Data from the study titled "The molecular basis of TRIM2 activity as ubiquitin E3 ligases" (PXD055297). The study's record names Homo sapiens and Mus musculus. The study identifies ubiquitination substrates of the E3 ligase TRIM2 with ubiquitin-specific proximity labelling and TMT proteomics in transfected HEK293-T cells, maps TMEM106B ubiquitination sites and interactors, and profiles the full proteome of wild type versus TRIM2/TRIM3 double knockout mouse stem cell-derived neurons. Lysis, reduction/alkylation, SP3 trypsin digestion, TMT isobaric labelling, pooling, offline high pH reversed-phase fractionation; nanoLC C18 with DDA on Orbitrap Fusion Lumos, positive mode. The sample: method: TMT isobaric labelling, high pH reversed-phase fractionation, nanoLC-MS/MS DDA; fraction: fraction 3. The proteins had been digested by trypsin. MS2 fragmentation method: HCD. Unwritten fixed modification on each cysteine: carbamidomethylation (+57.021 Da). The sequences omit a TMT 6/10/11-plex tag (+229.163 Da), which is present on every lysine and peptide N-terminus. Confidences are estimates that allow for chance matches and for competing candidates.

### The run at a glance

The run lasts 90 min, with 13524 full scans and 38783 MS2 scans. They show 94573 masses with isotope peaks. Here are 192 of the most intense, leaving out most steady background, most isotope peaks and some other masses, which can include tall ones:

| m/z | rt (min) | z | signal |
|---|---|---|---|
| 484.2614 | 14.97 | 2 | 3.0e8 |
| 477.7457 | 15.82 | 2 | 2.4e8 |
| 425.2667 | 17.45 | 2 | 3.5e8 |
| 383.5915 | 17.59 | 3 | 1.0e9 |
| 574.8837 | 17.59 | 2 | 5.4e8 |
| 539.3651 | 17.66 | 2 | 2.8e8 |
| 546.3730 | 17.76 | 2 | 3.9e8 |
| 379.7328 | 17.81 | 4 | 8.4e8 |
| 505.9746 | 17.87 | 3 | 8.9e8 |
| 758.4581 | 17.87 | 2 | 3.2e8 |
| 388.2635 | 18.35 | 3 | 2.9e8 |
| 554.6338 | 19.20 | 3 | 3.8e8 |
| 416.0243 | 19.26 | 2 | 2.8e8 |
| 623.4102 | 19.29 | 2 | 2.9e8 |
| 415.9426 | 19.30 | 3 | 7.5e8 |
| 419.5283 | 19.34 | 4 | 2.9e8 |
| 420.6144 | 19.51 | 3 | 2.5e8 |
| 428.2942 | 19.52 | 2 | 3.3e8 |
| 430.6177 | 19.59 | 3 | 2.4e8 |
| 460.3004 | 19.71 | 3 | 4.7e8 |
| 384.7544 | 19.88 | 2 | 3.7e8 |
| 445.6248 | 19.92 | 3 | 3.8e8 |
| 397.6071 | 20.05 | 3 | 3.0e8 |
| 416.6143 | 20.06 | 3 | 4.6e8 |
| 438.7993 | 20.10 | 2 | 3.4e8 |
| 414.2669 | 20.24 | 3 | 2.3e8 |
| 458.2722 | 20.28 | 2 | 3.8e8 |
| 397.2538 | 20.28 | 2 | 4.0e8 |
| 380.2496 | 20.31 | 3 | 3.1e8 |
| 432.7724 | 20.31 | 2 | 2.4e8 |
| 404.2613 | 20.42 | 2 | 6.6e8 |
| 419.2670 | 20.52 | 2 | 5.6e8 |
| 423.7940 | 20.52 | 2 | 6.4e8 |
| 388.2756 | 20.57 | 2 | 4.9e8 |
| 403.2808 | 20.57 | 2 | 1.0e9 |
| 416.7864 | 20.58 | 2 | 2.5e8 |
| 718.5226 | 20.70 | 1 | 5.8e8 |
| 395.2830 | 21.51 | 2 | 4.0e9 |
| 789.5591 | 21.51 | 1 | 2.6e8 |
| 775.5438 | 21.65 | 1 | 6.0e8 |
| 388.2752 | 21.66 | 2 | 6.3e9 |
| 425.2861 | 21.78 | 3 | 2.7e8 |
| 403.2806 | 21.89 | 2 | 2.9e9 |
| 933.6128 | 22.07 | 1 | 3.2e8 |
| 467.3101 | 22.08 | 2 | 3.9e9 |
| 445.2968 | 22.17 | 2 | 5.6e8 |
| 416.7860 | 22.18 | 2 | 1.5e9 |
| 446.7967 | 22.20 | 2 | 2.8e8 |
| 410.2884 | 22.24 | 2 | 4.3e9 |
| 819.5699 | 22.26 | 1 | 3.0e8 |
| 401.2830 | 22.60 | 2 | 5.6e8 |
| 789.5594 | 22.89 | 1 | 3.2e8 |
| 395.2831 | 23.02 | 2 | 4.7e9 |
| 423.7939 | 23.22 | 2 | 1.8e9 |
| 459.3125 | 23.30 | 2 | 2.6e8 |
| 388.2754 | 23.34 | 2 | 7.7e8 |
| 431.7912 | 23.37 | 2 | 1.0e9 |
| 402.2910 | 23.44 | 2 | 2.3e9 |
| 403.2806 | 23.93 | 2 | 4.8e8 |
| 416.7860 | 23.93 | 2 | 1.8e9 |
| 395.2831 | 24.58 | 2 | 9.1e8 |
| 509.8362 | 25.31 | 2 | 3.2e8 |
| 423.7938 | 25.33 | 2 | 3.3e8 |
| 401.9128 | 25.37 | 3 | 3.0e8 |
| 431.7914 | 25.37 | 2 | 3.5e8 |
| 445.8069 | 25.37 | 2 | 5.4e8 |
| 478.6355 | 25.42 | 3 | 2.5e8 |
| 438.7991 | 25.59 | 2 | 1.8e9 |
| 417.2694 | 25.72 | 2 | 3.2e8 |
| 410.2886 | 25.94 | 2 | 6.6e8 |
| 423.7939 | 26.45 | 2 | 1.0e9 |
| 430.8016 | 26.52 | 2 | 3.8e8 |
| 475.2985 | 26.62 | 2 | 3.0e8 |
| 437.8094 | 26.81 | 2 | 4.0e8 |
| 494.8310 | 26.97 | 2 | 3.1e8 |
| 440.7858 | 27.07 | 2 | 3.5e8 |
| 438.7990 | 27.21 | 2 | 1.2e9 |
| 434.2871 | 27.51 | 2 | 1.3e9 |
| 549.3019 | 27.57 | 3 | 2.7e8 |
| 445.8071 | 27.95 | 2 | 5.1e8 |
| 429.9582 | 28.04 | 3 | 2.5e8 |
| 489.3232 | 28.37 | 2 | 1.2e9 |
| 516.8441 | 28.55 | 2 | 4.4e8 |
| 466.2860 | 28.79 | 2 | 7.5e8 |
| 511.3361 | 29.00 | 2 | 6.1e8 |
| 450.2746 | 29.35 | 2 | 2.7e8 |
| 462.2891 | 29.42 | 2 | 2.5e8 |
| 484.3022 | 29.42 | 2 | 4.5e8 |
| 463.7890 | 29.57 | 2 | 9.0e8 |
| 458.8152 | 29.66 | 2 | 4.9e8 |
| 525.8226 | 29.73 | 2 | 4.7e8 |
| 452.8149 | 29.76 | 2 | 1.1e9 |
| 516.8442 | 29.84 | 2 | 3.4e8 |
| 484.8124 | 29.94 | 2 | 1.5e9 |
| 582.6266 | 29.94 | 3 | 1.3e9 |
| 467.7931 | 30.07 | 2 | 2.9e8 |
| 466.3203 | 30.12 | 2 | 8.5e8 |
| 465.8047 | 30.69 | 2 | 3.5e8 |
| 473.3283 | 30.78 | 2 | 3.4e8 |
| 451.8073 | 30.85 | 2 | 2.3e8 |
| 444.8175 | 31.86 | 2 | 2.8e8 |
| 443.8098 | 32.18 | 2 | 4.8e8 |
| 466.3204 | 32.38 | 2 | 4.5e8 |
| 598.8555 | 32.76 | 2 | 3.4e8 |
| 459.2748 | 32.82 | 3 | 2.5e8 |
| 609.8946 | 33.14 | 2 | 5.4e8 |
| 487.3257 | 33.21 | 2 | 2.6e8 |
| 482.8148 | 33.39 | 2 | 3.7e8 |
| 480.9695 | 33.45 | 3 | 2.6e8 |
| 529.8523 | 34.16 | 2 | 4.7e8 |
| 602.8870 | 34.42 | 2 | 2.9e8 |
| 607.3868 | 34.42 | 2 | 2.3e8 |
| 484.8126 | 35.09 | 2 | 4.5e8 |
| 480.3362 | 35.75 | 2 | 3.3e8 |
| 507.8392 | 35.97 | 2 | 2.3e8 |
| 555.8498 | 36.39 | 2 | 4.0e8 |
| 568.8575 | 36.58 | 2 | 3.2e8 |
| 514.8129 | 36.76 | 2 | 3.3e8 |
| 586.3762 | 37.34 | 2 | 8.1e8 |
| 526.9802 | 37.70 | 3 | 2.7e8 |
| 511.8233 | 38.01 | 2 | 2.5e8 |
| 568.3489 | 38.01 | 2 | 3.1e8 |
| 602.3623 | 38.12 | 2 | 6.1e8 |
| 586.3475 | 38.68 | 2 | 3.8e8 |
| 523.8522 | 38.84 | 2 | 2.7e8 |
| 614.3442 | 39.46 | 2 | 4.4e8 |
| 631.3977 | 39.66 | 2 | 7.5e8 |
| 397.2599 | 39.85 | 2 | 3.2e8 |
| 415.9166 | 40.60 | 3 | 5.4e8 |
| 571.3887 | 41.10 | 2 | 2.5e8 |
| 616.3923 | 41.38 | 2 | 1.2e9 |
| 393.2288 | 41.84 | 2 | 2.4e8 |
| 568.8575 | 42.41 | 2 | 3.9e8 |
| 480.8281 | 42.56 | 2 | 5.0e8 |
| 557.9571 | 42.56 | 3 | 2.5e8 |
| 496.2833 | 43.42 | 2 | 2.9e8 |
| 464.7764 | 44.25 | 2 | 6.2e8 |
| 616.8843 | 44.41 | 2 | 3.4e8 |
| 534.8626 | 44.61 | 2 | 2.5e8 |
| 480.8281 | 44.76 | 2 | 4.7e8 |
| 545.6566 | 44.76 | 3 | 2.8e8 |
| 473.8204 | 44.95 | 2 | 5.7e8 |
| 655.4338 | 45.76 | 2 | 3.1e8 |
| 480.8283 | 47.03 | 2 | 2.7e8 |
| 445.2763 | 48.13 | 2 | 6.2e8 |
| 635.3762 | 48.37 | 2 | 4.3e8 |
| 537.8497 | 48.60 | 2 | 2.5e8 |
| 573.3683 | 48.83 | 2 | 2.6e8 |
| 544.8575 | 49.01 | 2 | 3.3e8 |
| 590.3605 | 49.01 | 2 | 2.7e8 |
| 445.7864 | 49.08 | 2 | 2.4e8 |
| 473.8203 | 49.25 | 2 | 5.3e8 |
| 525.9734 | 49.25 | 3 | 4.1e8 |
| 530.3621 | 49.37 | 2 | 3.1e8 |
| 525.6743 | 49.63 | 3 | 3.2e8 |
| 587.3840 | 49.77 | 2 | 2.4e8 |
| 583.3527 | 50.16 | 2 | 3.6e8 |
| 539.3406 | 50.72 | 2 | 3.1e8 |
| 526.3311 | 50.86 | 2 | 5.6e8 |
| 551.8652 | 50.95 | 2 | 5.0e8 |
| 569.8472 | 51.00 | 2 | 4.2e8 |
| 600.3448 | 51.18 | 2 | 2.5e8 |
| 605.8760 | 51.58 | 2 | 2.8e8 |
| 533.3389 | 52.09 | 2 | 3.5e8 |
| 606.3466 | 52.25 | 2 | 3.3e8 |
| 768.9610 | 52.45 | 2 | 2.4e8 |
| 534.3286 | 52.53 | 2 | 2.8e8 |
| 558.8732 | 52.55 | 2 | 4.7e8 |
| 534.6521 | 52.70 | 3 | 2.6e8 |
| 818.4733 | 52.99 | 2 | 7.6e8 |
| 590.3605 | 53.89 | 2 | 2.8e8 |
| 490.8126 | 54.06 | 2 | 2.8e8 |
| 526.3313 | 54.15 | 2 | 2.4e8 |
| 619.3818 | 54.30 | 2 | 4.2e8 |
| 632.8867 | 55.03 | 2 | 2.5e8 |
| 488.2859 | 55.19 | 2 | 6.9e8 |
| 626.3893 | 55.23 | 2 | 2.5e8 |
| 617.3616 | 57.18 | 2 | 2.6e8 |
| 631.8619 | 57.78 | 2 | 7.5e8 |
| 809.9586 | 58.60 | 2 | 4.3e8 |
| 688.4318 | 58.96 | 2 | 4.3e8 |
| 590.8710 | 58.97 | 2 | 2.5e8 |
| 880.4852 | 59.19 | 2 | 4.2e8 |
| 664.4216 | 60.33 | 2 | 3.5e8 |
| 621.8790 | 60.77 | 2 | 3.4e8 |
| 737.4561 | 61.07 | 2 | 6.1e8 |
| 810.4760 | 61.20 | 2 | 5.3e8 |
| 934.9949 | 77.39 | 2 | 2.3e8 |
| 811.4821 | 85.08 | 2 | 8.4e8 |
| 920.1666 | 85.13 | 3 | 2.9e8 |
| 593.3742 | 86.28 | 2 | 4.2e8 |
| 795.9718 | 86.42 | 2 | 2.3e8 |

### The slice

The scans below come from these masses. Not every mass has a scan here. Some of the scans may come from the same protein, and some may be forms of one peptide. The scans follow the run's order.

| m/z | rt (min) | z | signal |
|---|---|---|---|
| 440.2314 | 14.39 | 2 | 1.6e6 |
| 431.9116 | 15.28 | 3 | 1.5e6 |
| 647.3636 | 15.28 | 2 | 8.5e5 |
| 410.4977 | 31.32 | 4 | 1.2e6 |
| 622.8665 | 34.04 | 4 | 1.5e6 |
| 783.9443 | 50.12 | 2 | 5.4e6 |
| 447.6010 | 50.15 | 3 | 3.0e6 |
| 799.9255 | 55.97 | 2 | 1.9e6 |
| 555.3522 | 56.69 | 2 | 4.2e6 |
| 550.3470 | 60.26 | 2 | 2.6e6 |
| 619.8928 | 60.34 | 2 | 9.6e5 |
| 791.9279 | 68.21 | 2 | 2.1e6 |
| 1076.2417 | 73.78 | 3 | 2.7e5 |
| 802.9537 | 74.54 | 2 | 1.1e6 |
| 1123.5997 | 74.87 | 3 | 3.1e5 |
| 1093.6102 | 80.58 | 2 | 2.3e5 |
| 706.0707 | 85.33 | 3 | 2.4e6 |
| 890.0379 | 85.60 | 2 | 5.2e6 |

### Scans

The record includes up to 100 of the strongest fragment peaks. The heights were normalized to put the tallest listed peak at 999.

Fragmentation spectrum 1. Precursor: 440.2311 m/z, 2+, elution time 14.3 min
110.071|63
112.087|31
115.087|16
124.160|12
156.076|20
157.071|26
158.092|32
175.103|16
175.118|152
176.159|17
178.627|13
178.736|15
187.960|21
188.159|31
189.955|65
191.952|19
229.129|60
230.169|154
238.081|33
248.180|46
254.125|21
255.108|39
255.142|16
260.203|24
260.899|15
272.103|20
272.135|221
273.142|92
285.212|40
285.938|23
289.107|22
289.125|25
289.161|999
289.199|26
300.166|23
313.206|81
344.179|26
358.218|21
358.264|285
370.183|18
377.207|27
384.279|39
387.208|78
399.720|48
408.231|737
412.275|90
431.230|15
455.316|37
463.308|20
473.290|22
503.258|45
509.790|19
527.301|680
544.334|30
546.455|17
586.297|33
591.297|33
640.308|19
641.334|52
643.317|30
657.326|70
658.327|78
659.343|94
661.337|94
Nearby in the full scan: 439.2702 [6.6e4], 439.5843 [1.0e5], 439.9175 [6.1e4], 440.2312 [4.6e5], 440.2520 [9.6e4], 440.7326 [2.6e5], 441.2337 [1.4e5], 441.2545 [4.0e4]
Putative IDs: no peptide assigned

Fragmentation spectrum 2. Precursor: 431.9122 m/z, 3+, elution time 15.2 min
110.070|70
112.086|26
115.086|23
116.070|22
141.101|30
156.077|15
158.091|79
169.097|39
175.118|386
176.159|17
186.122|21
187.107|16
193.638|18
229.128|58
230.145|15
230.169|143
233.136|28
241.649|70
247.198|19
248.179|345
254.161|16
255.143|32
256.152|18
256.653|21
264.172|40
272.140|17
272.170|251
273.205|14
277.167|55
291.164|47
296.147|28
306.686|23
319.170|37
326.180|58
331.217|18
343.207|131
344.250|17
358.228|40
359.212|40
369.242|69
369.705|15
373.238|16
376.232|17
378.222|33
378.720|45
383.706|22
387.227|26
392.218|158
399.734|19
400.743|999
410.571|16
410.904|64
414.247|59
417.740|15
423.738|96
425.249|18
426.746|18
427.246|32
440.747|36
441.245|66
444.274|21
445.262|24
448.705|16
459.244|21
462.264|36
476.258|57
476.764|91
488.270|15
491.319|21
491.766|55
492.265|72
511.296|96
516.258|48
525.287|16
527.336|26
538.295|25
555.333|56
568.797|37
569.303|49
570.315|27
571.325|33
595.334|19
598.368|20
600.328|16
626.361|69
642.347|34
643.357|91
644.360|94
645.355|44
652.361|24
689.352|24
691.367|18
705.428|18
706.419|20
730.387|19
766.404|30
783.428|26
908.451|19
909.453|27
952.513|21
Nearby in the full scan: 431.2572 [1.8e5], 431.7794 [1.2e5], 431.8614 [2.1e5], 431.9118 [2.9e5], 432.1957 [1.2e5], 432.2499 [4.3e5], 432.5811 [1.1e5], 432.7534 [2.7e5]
Putative IDs:
1. RPEGNPAPAR (confidence 0.99)
Source protein: Glycoprotein endo-alpha-1,2-mannosidase-like protein (Maneal, Q6P1J0)
Ions assigned: 112.086 imm. R-NH3; 158.091 y1-NH3; 175.118 y1; 193.638 b1++; 229.128 y2-NH3; 230.169 cleaved tag; 256.152 y5++; 306.686 b3++; 326.180 y3-NH3; 343.207 y3; 383.706 b5-NH3++; 392.218 b5++; 414.247 y4; 440.747 b6++; 476.258 b7++; 511.296 y5; 595.334 b3-NH3; 652.361 b4-NH3; 766.404 b5-NH3; 783.428 b5; 908.451 y9

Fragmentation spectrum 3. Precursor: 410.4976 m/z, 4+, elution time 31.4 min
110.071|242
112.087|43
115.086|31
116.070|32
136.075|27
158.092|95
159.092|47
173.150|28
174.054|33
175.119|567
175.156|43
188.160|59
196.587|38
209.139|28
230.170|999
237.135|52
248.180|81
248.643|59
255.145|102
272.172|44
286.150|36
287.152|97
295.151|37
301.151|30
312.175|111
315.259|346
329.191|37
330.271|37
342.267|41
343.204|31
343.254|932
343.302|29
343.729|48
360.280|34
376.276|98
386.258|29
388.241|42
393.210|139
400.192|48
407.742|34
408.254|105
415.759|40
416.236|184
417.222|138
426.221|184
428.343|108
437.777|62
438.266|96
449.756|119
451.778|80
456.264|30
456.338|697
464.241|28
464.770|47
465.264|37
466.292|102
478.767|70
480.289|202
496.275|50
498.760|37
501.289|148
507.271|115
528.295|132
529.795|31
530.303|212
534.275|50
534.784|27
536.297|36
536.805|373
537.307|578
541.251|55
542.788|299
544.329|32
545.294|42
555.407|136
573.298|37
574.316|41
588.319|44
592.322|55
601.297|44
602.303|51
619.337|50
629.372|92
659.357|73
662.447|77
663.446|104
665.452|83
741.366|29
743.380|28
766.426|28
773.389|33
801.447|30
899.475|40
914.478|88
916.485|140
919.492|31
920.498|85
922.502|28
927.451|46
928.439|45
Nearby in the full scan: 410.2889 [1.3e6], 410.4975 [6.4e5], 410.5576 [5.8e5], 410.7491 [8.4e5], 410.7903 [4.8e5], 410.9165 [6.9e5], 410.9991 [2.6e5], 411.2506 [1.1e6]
Putative IDs:
1. IIVADKDNHR (confidence 0.99)
Source protein: E3 ubiquitin-protein ligase TRIM71 (Trim71, Q1PSW8)
Ions assigned: 110.071 imm. H; 112.087 imm. R-NH3; 158.092 y1-NH3; 175.119 y1; 230.170 cleaved tag; 295.151 y2-NH3; 312.175 y2; 315.259 a1; 343.254 b1; 426.221 y3; 428.343 a2; 449.756 y5++; 456.338 b2; 498.760 y6-NH3++; 507.271 y6++; 534.275 y7-NH3++; 541.251 y4; 542.788 y7++; 544.329 internal-ADK; 555.407 b3; 588.319 internal-DKD; 592.322 y8++; 659.357 internal-ADKD

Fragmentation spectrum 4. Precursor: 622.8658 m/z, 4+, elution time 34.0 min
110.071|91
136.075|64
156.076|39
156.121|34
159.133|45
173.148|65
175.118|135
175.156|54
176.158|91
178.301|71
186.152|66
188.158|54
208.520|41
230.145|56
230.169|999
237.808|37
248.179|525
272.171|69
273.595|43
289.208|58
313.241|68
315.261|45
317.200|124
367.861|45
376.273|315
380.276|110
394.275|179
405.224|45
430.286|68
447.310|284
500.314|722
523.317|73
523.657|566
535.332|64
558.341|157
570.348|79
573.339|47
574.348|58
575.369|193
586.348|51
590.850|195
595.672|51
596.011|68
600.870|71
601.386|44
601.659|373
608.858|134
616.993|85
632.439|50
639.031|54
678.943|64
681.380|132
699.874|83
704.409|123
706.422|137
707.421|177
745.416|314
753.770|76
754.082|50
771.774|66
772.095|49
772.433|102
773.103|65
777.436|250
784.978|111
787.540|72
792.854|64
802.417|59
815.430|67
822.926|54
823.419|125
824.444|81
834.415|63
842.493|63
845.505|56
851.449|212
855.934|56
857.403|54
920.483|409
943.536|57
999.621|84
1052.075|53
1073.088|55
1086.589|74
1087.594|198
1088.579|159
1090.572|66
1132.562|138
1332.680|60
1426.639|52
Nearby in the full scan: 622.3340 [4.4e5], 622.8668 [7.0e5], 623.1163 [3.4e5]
Putative IDs:
1. SLKPDKPDSEEQAK (confidence 0.99)
Source protein: Alpha-catulin (Ctnnal1, O88327)
Ions assigned: 230.169 cleaved tag; 289.208 a1; 317.200 b1; 376.273 y1; 394.275 b3++; 430.286 b2; 447.310 y2; 500.314 b5++; 523.657 b8+++; 558.341 y3-NH3; 575.369 y3; 595.672 b10+++; 596.011 b10+++ isotope; 678.943 b6++; 681.380 b12+++; 704.409 y4; 745.416 y9++; 784.978 b8++; 787.540 b3; 851.449 y11++; 920.483 y6; 999.621 b5; 1132.562 y8

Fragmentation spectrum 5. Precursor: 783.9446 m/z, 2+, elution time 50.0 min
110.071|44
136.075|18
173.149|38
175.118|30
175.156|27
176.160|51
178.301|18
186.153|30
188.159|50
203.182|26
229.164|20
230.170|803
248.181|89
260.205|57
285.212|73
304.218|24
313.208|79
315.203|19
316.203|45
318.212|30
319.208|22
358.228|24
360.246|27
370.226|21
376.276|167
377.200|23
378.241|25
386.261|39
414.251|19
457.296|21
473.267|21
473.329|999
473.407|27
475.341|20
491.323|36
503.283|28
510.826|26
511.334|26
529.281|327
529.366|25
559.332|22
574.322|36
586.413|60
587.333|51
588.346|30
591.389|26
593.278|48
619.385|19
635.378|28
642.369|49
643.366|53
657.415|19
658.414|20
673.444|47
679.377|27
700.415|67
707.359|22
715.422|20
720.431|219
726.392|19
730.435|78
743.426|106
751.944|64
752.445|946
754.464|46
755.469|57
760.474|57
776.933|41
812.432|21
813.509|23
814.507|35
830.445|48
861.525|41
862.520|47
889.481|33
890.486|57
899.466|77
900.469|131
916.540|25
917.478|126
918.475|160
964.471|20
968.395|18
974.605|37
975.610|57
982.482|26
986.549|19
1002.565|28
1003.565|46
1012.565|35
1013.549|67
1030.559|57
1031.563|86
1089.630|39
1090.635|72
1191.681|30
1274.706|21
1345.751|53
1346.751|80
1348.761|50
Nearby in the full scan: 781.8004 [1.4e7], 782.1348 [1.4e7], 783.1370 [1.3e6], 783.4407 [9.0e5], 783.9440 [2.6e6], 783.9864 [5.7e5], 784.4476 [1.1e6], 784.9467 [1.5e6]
Putative IDs:
1. M(ox)TDLTSSIPK (confidence 0.99)
Source protein: Translation initiation factor eIF2B subunit gamma (Eif2b3, B1AUN2)
Ions assigned: 230.170 cleaved tag; 376.276 y1; 377.200 b1; 414.251 b2-CH4SO; 473.329 y2; 529.281 b3-CH4SO; 586.413 y3; 587.333 y9-NH3++; 593.278 b3; 642.369 b4-CH4SO; 673.444 y4; 751.944 parent-CH4SO++; 760.474 y5; 830.445 b6-CH4SO; 861.525 y6; 917.478 b7-CH4SO; 974.605 y7; 1030.559 b8-CH4SO; 1089.630 y8

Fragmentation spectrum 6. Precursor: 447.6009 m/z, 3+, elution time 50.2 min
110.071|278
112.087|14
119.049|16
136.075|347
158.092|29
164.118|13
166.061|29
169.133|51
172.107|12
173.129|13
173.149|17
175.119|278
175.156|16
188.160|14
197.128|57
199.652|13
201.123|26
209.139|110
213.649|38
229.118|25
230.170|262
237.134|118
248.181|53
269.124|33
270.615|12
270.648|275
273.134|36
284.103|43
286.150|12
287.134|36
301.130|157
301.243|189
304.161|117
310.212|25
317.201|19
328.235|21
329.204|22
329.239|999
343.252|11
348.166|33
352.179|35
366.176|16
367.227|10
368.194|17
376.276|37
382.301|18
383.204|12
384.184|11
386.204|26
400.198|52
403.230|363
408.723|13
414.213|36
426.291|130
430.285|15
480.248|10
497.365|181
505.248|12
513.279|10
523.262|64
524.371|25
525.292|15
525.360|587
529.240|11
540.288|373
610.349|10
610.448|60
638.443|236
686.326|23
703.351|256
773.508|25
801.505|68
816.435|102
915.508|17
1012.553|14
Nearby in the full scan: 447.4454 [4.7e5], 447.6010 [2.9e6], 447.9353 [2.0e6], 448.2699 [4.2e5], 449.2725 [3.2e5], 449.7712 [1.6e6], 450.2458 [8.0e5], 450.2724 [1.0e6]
Putative IDs:
1. VPVLYHVER (confidence 0.99)
Source protein: Acyl-coenzyme A thioesterase 8 (Acot8, P58137)
Ions assigned: 110.071 imm. H; 112.087 imm. R-NH3; 136.075 imm. Y; 158.092 y1-NH3; 169.133 internal-PV-CO; 175.119 y1; 197.128 internal-PV; 201.123 internal-VE-CO; 209.139 internal-HV-CO; 229.118 internal-VE; 230.170 cleaved tag; 237.134 internal-HV; 270.648 y4++; 273.134 internal-YH-CO; 286.150 y2-H2O; 287.134 y2-NH3; 301.130 internal-YH; 301.243 a1; 304.161 y2; 310.212 internal-PVL; 329.239 b1; 348.166 internal-HVE-H2O; 352.179 y5++; 366.176 internal-HVE; 386.204 y3-NH3; 400.198 internal-YHV; 403.230 y3; 408.723 y6++; 414.213 internal-LYH; 426.291 b2; 497.365 a3; 513.279 internal-VLYH; 523.262 y4-NH3; 525.360 b3; 529.240 internal-YHVE; 540.288 y4; 610.448 a4; 638.443 b4; 686.326 y5-NH3; 703.351 y5; 773.508 a5; 801.505 b5; 816.435 y6; 915.508 y7; 1012.553 y8

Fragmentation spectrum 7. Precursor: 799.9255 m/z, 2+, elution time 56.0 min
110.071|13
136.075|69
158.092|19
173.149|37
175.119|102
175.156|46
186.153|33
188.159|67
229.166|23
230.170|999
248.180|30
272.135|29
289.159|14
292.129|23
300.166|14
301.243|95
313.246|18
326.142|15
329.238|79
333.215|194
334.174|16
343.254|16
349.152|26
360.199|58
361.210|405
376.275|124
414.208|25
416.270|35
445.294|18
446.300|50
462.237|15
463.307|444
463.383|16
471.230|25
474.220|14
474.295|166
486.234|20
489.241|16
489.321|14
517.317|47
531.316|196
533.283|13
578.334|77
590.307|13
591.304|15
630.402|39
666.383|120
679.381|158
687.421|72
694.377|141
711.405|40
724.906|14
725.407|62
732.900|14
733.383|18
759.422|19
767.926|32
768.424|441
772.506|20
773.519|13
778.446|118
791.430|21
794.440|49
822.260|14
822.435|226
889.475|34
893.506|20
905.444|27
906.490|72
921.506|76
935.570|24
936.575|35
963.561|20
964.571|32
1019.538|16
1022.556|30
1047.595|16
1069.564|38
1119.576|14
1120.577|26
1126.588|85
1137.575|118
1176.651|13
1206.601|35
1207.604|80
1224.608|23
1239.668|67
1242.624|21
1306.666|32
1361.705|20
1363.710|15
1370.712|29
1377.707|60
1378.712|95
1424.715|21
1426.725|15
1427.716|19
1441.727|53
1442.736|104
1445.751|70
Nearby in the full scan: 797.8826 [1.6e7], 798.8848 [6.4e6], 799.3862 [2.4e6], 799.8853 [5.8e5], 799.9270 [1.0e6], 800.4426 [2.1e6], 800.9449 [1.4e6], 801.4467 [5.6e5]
Putative IDs:
1. VSTLGLYM(ox)EANR (confidence 0.90)
Source protein: Translation initiation factor eIF2B subunit gamma (Eif2b3, B1AUN2)
Ions assigned: 136.075 imm. Y; 158.092 y1-NH3; 175.119 y1; 230.170 cleaved tag; 272.135 y2-NH3; 289.159 y2; 301.243 a1; 329.238 b1; 360.199 y3; 416.270 b2; 471.230 y4-H2O; 489.241 y4; 489.321 a3; 517.317 b3; 630.402 b4; 687.421 b5; 767.926 parent-CH4SO++; 905.444 y8-CH4SO; 935.570 a7; 963.561 b7; 1119.576 y10-CH4SO; 1206.601 y11-CH4SO; 1424.715 b11
Another precursor seems to contribute: MLGYQVTDSK/2 at m/z 800.44, with 376.275 y1; 463.307 y2; 474.295 b2; 531.316 b3; 578.334 y3; 679.381 y4; 694.377 b4; 778.446 y5; 822.435 b5; 921.506 b6; 1022.556 b7; 1069.564 y7; 1126.588 y8; 1137.575 b8; 1224.608 b9; 1239.668 y9

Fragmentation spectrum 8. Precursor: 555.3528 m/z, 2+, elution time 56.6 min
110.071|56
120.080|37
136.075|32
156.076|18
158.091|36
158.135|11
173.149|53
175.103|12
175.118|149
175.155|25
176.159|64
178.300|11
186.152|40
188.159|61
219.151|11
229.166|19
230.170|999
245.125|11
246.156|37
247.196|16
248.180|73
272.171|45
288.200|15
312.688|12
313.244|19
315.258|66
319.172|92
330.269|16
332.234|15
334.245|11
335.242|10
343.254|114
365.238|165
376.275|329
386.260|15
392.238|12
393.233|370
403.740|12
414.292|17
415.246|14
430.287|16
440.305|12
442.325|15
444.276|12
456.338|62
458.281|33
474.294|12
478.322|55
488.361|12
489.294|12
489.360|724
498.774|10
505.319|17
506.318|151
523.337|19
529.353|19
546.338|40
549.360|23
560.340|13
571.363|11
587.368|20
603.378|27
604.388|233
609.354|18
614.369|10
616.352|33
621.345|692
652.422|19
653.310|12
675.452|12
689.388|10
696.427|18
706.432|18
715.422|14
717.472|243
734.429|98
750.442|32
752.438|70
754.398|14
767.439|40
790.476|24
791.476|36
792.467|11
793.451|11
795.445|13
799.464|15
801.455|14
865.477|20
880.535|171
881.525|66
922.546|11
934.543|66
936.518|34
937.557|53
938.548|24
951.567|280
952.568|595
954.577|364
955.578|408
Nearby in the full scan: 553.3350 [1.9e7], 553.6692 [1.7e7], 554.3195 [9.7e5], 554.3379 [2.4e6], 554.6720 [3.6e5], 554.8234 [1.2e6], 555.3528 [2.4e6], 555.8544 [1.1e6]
Putative IDs: no reliable match

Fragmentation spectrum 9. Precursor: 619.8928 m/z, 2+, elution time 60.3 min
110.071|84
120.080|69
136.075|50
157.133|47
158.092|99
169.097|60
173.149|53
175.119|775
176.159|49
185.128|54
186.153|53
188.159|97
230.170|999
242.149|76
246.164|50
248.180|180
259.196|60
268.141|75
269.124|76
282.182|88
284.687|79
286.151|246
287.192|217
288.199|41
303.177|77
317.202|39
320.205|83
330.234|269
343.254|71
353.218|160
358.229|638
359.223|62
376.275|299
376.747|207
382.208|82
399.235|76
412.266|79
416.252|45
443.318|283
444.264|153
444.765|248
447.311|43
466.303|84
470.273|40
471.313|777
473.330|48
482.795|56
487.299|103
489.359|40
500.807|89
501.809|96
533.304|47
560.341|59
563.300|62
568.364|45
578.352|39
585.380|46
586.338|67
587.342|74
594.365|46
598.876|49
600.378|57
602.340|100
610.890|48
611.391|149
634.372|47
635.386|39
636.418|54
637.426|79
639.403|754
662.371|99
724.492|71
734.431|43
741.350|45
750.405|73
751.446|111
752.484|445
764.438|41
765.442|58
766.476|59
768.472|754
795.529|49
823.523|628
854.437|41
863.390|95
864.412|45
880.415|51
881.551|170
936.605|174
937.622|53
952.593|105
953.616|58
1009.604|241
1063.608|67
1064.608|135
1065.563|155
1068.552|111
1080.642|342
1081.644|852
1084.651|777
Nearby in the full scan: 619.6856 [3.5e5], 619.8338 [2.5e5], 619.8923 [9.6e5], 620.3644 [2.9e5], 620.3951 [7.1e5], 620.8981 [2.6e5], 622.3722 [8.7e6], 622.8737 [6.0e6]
Putative IDs:
1. GALPALALQR (confidence 0.99)
Source protein: Sal-like protein 4 (Sall4, Q8BX22)
Ions assigned: 157.133 internal-AL-CO; 158.092 y1-NH3; 169.097 internal-PA; 175.119 y1; 185.128 internal-AL; 230.170 cleaved tag; 242.149 internal-LQ; 259.196 a1; 282.182 internal-ALP; 286.151 y2-NH3; 287.192 b1; 303.177 y2; 330.234 a2; 353.218 internal-ALPA; 358.229 b2; 399.235 y3-NH3; 443.318 a3; 466.303 internal-PALAL; 470.273 y4-NH3; 471.313 b3; 487.299 y4; 568.364 b4; 600.378 y5; 610.890 parent-H2O++; 639.403 b5; 724.492 a6; 751.446 y7-NH3; 752.484 b6; 768.472 y7; 795.529 a7; 823.523 b7; 881.551 y8; 936.605 b8; 952.593 y9

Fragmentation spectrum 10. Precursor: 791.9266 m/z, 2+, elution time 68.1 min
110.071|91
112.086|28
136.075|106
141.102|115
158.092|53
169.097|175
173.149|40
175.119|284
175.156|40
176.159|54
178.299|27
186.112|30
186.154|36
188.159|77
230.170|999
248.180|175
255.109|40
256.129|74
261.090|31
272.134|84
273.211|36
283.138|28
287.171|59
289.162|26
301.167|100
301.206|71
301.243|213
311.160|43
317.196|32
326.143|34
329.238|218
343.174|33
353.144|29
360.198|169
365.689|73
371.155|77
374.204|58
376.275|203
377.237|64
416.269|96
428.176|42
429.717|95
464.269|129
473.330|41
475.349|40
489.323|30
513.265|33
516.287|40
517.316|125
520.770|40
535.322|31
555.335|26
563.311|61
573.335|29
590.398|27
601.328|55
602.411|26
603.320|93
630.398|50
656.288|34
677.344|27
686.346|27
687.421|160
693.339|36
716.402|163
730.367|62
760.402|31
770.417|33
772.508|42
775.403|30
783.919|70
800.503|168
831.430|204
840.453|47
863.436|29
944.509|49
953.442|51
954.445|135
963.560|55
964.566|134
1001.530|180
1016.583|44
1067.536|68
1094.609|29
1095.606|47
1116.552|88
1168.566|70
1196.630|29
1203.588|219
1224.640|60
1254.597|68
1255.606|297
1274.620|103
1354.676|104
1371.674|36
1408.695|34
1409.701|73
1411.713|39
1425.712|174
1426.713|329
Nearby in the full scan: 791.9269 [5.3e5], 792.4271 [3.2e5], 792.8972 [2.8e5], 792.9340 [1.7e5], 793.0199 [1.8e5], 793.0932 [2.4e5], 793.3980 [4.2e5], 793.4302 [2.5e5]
Against scan 7, the neutral mass is about 16.00 Da lighter. Recurring here: that scan's b2, b3, b4, b5, b7, y1, y2 and y3.
Putative IDs:
1. VSTLGLYMEANR (confidence 0.99)
Source protein: Translation initiation factor eIF2B subunit gamma (Eif2b3, B1AUN2)
Ions assigned: 112.086 imm. R-NH3; 136.075 imm. Y; 158.092 y1-NH3; 175.119 y1; 230.170 cleaved tag; 272.134 y2-NH3; 289.162 y2; 301.243 a1; 329.238 b1; 343.174 y3-NH3; 360.198 y3; 416.269 b2; 489.323 a3; 517.316 b3; 630.398 b4; 687.421 b5; 772.508 a6; 800.503 b6; 953.442 y8; 963.560 b7; 1094.609 b8; 1254.597 y11

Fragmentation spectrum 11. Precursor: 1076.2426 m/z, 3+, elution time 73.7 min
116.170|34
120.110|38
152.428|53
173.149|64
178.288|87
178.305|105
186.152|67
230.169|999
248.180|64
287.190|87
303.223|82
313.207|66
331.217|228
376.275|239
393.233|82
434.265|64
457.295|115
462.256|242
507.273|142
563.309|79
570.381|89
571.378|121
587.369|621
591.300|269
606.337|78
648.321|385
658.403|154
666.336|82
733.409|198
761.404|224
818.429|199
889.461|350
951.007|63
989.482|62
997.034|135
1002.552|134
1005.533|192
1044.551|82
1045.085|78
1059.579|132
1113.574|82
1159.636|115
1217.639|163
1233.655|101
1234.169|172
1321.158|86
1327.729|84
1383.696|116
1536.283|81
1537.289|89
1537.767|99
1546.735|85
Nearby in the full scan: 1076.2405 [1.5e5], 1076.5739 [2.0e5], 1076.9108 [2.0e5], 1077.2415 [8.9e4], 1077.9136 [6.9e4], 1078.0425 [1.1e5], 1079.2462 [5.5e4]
Putative IDs:
1. TMEGIGAIGGTPPAFNRPAPGAEFAPNK (confidence 0.99)
Source protein: Non-POU domain-containing octamer-binding protein (Nono, Q99K48)
Ions assigned: 230.169 cleaved tag; 303.223 a1; 331.217 b1; 376.275 y1; 434.265 a2; 462.256 b2; 563.309 a3; 587.369 y3; 591.300 b3; 648.321 b4; 658.403 y4; 733.409 y12-H2O++; 761.404 b5; 818.429 b6; 889.461 b7; 997.034 y17-NH3++; 1002.552 b8; 1005.533 y17++; 1044.551 y8-H2O; 1059.579 b9; 1159.636 y9; 1217.639 b11; 1233.655 y23++; 1327.729 y11

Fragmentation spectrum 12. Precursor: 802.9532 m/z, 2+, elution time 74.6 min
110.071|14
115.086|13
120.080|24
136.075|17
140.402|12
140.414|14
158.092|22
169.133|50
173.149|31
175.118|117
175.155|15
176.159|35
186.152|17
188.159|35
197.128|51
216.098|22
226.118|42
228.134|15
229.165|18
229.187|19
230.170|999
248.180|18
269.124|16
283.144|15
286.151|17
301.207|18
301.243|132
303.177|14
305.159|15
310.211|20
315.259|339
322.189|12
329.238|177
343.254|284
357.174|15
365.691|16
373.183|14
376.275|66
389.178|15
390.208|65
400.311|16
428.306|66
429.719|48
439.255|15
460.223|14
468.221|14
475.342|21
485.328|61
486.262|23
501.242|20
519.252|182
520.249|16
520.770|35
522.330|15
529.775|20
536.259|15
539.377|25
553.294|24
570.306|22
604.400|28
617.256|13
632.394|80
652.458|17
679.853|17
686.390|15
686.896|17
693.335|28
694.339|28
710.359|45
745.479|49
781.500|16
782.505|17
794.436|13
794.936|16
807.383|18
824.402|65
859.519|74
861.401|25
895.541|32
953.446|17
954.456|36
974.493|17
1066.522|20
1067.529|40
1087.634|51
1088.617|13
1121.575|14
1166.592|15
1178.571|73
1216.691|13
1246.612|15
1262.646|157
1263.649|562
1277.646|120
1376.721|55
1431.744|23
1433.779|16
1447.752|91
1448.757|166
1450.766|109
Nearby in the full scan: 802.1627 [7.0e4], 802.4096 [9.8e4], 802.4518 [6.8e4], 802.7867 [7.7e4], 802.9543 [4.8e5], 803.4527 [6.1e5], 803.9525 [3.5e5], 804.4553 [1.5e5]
Putative IDs:
1. IPVIENPQYFR (confidence 0.99)
Source protein: NT-3 growth factor receptor (Ntrk3, Q6VNS1)
Ions assigned: 120.080 imm. F; 136.075 imm. Y; 158.092 y1-NH3; 175.118 y1; 230.170 cleaved tag; 305.159 y2-NH3; 310.211 internal-PVI; 315.259 a1; 322.189 y2; 343.254 b1; 357.174 internal-IEN; 389.178 internal-PQY; 439.255 internal-PVIE; 468.221 y3-NH3; 539.377 b3; 553.294 internal-PVIEN; 652.458 b4; 693.335 y5-NH3; 710.359 y5; 781.500 b5; 794.436 parent-NH3++; 794.936 parent-NH3++ isotope; 807.383 y6-NH3; 824.402 y6; 895.541 b6; 953.446 y7; 1066.522 y8; 1262.646 y10

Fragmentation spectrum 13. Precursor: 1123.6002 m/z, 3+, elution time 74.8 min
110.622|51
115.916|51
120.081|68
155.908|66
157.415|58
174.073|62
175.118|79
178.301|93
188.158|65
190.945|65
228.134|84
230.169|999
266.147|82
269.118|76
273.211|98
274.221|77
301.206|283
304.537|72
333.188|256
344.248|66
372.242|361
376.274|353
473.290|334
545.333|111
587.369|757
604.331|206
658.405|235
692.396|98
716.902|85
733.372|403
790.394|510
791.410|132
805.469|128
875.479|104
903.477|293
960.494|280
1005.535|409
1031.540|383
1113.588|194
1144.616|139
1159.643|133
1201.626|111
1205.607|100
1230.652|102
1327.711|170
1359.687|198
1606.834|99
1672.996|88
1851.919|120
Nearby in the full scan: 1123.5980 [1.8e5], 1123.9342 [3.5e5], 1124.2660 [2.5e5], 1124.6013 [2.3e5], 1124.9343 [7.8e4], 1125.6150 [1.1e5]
Against scan 11, this peptide measures about 142.07 Da heavier. The peaks in common include scan 11's y1, y3, y4, y11 and y17++. Shifted by that mass: scan 11's b1 to 473.290 (b3 here), b2 to 604.331 (b4 here), b3 to 733.372 (b5 here), b4 to 790.394 (b6 here), b5 to 903.477 (b7 here).
Putative IDs:
1. AATMEGIGAIGGTPPAFNRPAPGAEFAPNK (confidence 0.98)
Source protein: Non-POU domain-containing octamer-binding protein (Nono, Q99K48)
Ions assigned: 120.081 imm. F; 228.134 internal-GIG; 230.169 cleaved tag; 266.147 internal-PPA; 273.211 a1; 301.206 b1; 344.248 a2; 372.242 b2; 376.274 y1; 473.290 b3; 587.369 y3; 604.331 b4; 658.405 y4; 733.372 b5; 790.394 b6; 805.469 y5; 875.479 a7; 903.477 b7; 960.494 b8; 1005.535 y17++; 1031.540 b9; 1144.616 b10; 1201.626 b11; 1230.652 y10; 1327.711 y11; 1606.834 b16-H2O

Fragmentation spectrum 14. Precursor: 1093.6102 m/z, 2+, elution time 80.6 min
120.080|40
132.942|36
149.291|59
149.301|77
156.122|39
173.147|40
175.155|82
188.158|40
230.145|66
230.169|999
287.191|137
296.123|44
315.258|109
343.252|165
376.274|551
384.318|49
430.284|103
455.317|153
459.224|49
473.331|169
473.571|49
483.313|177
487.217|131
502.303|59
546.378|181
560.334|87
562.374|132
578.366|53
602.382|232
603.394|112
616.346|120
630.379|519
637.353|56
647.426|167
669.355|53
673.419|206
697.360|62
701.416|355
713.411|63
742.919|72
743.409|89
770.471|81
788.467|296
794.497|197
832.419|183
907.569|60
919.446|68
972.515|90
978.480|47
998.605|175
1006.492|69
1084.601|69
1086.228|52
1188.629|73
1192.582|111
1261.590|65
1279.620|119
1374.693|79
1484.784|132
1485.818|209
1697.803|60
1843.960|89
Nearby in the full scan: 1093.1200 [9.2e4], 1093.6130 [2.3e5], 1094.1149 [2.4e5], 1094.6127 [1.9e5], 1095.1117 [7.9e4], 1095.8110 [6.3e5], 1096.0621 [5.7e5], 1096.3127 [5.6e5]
Putative IDs:
1. LSGETDSSSVSIFTGIK (confidence 0.90)
Source protein: Alpha-catulin (Ctnnal1, O88327)
Ions assigned: 120.080 imm. F; 230.169 cleaved tag; 315.258 a1; 343.252 b1; 376.274 y1; 430.284 b2; 546.378 y3; 616.346 b4; 647.426 y4; 794.497 y5; 832.419 b6; 907.569 y6; 919.446 b7; 1006.492 b8; 1084.601 parent-H2O++; 1192.582 b10; 1261.590 b11-H2O; 1279.620 b11; 1374.693 b12-H2O; 1843.960 y16

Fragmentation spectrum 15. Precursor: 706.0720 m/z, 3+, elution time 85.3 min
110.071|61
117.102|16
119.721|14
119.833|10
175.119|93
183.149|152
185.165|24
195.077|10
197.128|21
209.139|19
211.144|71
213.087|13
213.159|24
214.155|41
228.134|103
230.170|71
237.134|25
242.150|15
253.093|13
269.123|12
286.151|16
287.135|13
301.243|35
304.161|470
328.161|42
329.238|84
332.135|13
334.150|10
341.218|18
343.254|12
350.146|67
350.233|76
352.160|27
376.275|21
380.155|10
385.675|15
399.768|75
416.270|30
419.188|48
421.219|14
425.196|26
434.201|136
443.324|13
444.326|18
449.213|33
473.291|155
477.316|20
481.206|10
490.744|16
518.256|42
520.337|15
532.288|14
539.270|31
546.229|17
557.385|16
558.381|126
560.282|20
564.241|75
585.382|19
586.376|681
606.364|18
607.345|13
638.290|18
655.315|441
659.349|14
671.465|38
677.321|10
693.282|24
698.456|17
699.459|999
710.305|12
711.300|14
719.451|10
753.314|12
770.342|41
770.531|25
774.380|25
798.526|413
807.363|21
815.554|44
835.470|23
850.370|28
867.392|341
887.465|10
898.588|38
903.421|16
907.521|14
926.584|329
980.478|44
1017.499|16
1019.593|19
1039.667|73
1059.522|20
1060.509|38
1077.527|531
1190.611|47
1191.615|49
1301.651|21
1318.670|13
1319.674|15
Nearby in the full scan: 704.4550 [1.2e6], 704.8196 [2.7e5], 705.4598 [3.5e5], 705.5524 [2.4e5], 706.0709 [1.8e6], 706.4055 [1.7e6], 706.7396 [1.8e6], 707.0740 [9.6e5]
Putative IDs:
1. VSGILVQLPLPDHVDER (confidence 0.99)
Source protein: Bifunctional methylenetetrahydrofolate dehydrogenase/cyclohydrolase 2, mitochondrial (Mthfd2l, D3YZG8)
Ions assigned: 110.071 imm. H; 175.119 y1; 183.149 internal-LP-CO; 185.165 internal-LV-CO; 209.139 internal-HV-CO; 211.144 internal-LP; 213.087 internal-PD; 213.159 internal-LV; 214.155 internal-QL-CO; 228.134 internal-VQ; 230.170 cleaved tag; 237.134 internal-HV; 242.150 internal-QL; 253.093 internal-DH; 286.151 y2-H2O; 287.135 y2-NH3; 301.243 a1; 304.161 y2; 328.161 y5++; 329.238 b1; 341.218 internal-LVQ; 350.146 internal-PDH; 352.160 internal-DHV; 385.675 y6++; 416.270 b2; 419.188 y3; 425.196 y7-H2O++; 434.201 y7++; 449.213 internal-PDHV; 473.291 b3; 481.206 internal-HVDE; 490.744 y8++; 518.256 y4; 539.270 y9++; 558.381 a4; 560.282 internal-PLPDH; 564.241 internal-PDHVD; 586.376 b4; 638.290 y5-NH3; 655.315 y5; 659.349 internal-PLPDHV; 671.465 a5; 693.282 internal-PDHVDE; 699.459 b5; 753.314 y6-NH3; 770.342 y6; 770.531 a6; 798.526 b6; 850.370 y7-NH3; 867.392 y7; 898.588 a7; 926.584 b7; 980.478 y8; 1039.667 b8; 1059.522 y9-H2O; 1060.509 y9-NH3; 1077.527 y9; 1190.611 y10; 1191.615 y10 isotope; 1301.651 y11-NH3; 1318.670 y11; 1319.674 y11 isotope

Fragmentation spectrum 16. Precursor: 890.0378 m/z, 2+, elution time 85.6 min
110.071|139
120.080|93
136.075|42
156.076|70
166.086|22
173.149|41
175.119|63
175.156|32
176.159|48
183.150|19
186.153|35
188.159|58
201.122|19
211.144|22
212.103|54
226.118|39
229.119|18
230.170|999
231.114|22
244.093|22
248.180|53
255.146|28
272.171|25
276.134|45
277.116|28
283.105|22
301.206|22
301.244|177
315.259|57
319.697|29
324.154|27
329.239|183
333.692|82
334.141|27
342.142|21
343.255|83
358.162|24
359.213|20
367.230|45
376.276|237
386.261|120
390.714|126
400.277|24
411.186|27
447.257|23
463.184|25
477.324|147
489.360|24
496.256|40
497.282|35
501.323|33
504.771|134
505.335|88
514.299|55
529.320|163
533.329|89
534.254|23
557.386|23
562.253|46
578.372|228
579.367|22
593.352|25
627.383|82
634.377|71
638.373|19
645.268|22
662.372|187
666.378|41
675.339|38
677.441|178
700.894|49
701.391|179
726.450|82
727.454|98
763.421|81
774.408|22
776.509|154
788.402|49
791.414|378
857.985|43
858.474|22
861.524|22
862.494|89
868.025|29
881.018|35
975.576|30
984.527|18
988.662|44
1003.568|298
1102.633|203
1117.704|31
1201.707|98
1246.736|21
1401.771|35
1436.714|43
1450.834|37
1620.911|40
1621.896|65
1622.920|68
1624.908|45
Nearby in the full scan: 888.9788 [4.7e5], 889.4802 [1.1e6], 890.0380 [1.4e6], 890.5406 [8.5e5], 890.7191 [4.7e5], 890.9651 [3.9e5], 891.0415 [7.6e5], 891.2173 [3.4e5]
Putative IDs:
1. VGFEEVIVVTTK (confidence 0.99)
Source protein: Translation initiation factor eIF2B subunit gamma (Eif2b3, B1AUN2)
Ions assigned: 120.080 imm. F; 230.170 cleaved tag; 301.244 a1; 329.239 b1; 334.141 internal-GFE; 358.162 internal-EEV; 376.276 y1; 386.261 b2; 463.184 internal-GFEE; 477.324 y2; 505.335 a3; 533.329 b3; 578.372 y3; 634.377 a4; 662.372 b4; 677.441 y4; 763.421 a5; 776.509 y5; 791.414 b5; 975.576 a7; 988.662 y7; 1003.568 b7; 1102.633 b8; 1117.704 y8; 1201.707 b9; 1246.736 y9; 1450.834 y11

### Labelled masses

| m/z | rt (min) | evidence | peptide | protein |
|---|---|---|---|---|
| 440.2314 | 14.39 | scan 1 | unlabelled | - |
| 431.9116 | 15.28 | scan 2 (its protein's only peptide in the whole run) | RPEGNPAPAR | Maneal (rests on one peptide) |
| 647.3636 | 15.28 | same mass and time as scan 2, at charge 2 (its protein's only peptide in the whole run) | RPEGNPAPAR | Maneal (rests on one peptide) |
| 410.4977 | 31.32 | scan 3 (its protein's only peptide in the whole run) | IIVADKDNHR | Trim71 (rests on one peptide) |
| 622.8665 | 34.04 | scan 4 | SLKPDKPDSEEQAK | Ctnnal1 |
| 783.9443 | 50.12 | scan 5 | M(ox)TDLTSSIPK | Eif2b3 |
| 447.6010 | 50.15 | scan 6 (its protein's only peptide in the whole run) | VPVLYHVER | Acot8 (rests on one peptide) |
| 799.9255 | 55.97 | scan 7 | VSTLGLYM(ox)EANR | Eif2b3 |
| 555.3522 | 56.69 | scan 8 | unlabelled | - |
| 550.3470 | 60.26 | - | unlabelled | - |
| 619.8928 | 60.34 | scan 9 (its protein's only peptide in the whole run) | GALPALALQR | Sall4 (rests on one peptide) |
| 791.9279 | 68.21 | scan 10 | VSTLGLYMEANR | Eif2b3 |
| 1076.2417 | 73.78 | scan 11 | TMEGIGAIGGTPPAFNRPAPGAEFAPNK | Nono |
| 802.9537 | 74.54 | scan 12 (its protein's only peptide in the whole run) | IPVIENPQYFR | Ntrk3 (rests on one peptide) |
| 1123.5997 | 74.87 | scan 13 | AATMEGIGAIGGTPPAFNRPAPGAEFAPNK | Nono |
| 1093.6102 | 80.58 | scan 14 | LSGETDSSSVSIFTGIK | Ctnnal1 |
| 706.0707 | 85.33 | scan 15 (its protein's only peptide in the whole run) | VSGILVQLPLPDHVDER | Mthfd2l (rests on one peptide) |
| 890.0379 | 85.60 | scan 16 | VGFEEVIVVTTK | Eif2b3 |

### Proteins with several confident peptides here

- Scans 4 and 14: 2 peptides of Alpha-catulin (Ctnnal1, O88327). These scans cover residues 280-296 and 550-563 of its 731 residues.
- Scans 5, 7, 10 and 16: 3 peptides of Translation initiation factor eIF2B subunit gamma (Eif2b3, B1AUN2). These scans cover residues 16-25, 46-57 and 313-324 of its 452 residues.
- Scans 11 and 13: 2 peptides of Non-POU domain-containing octamer-binding protein (Nono, Q99K48). These scans cover residues 440-469 of its 473 residues.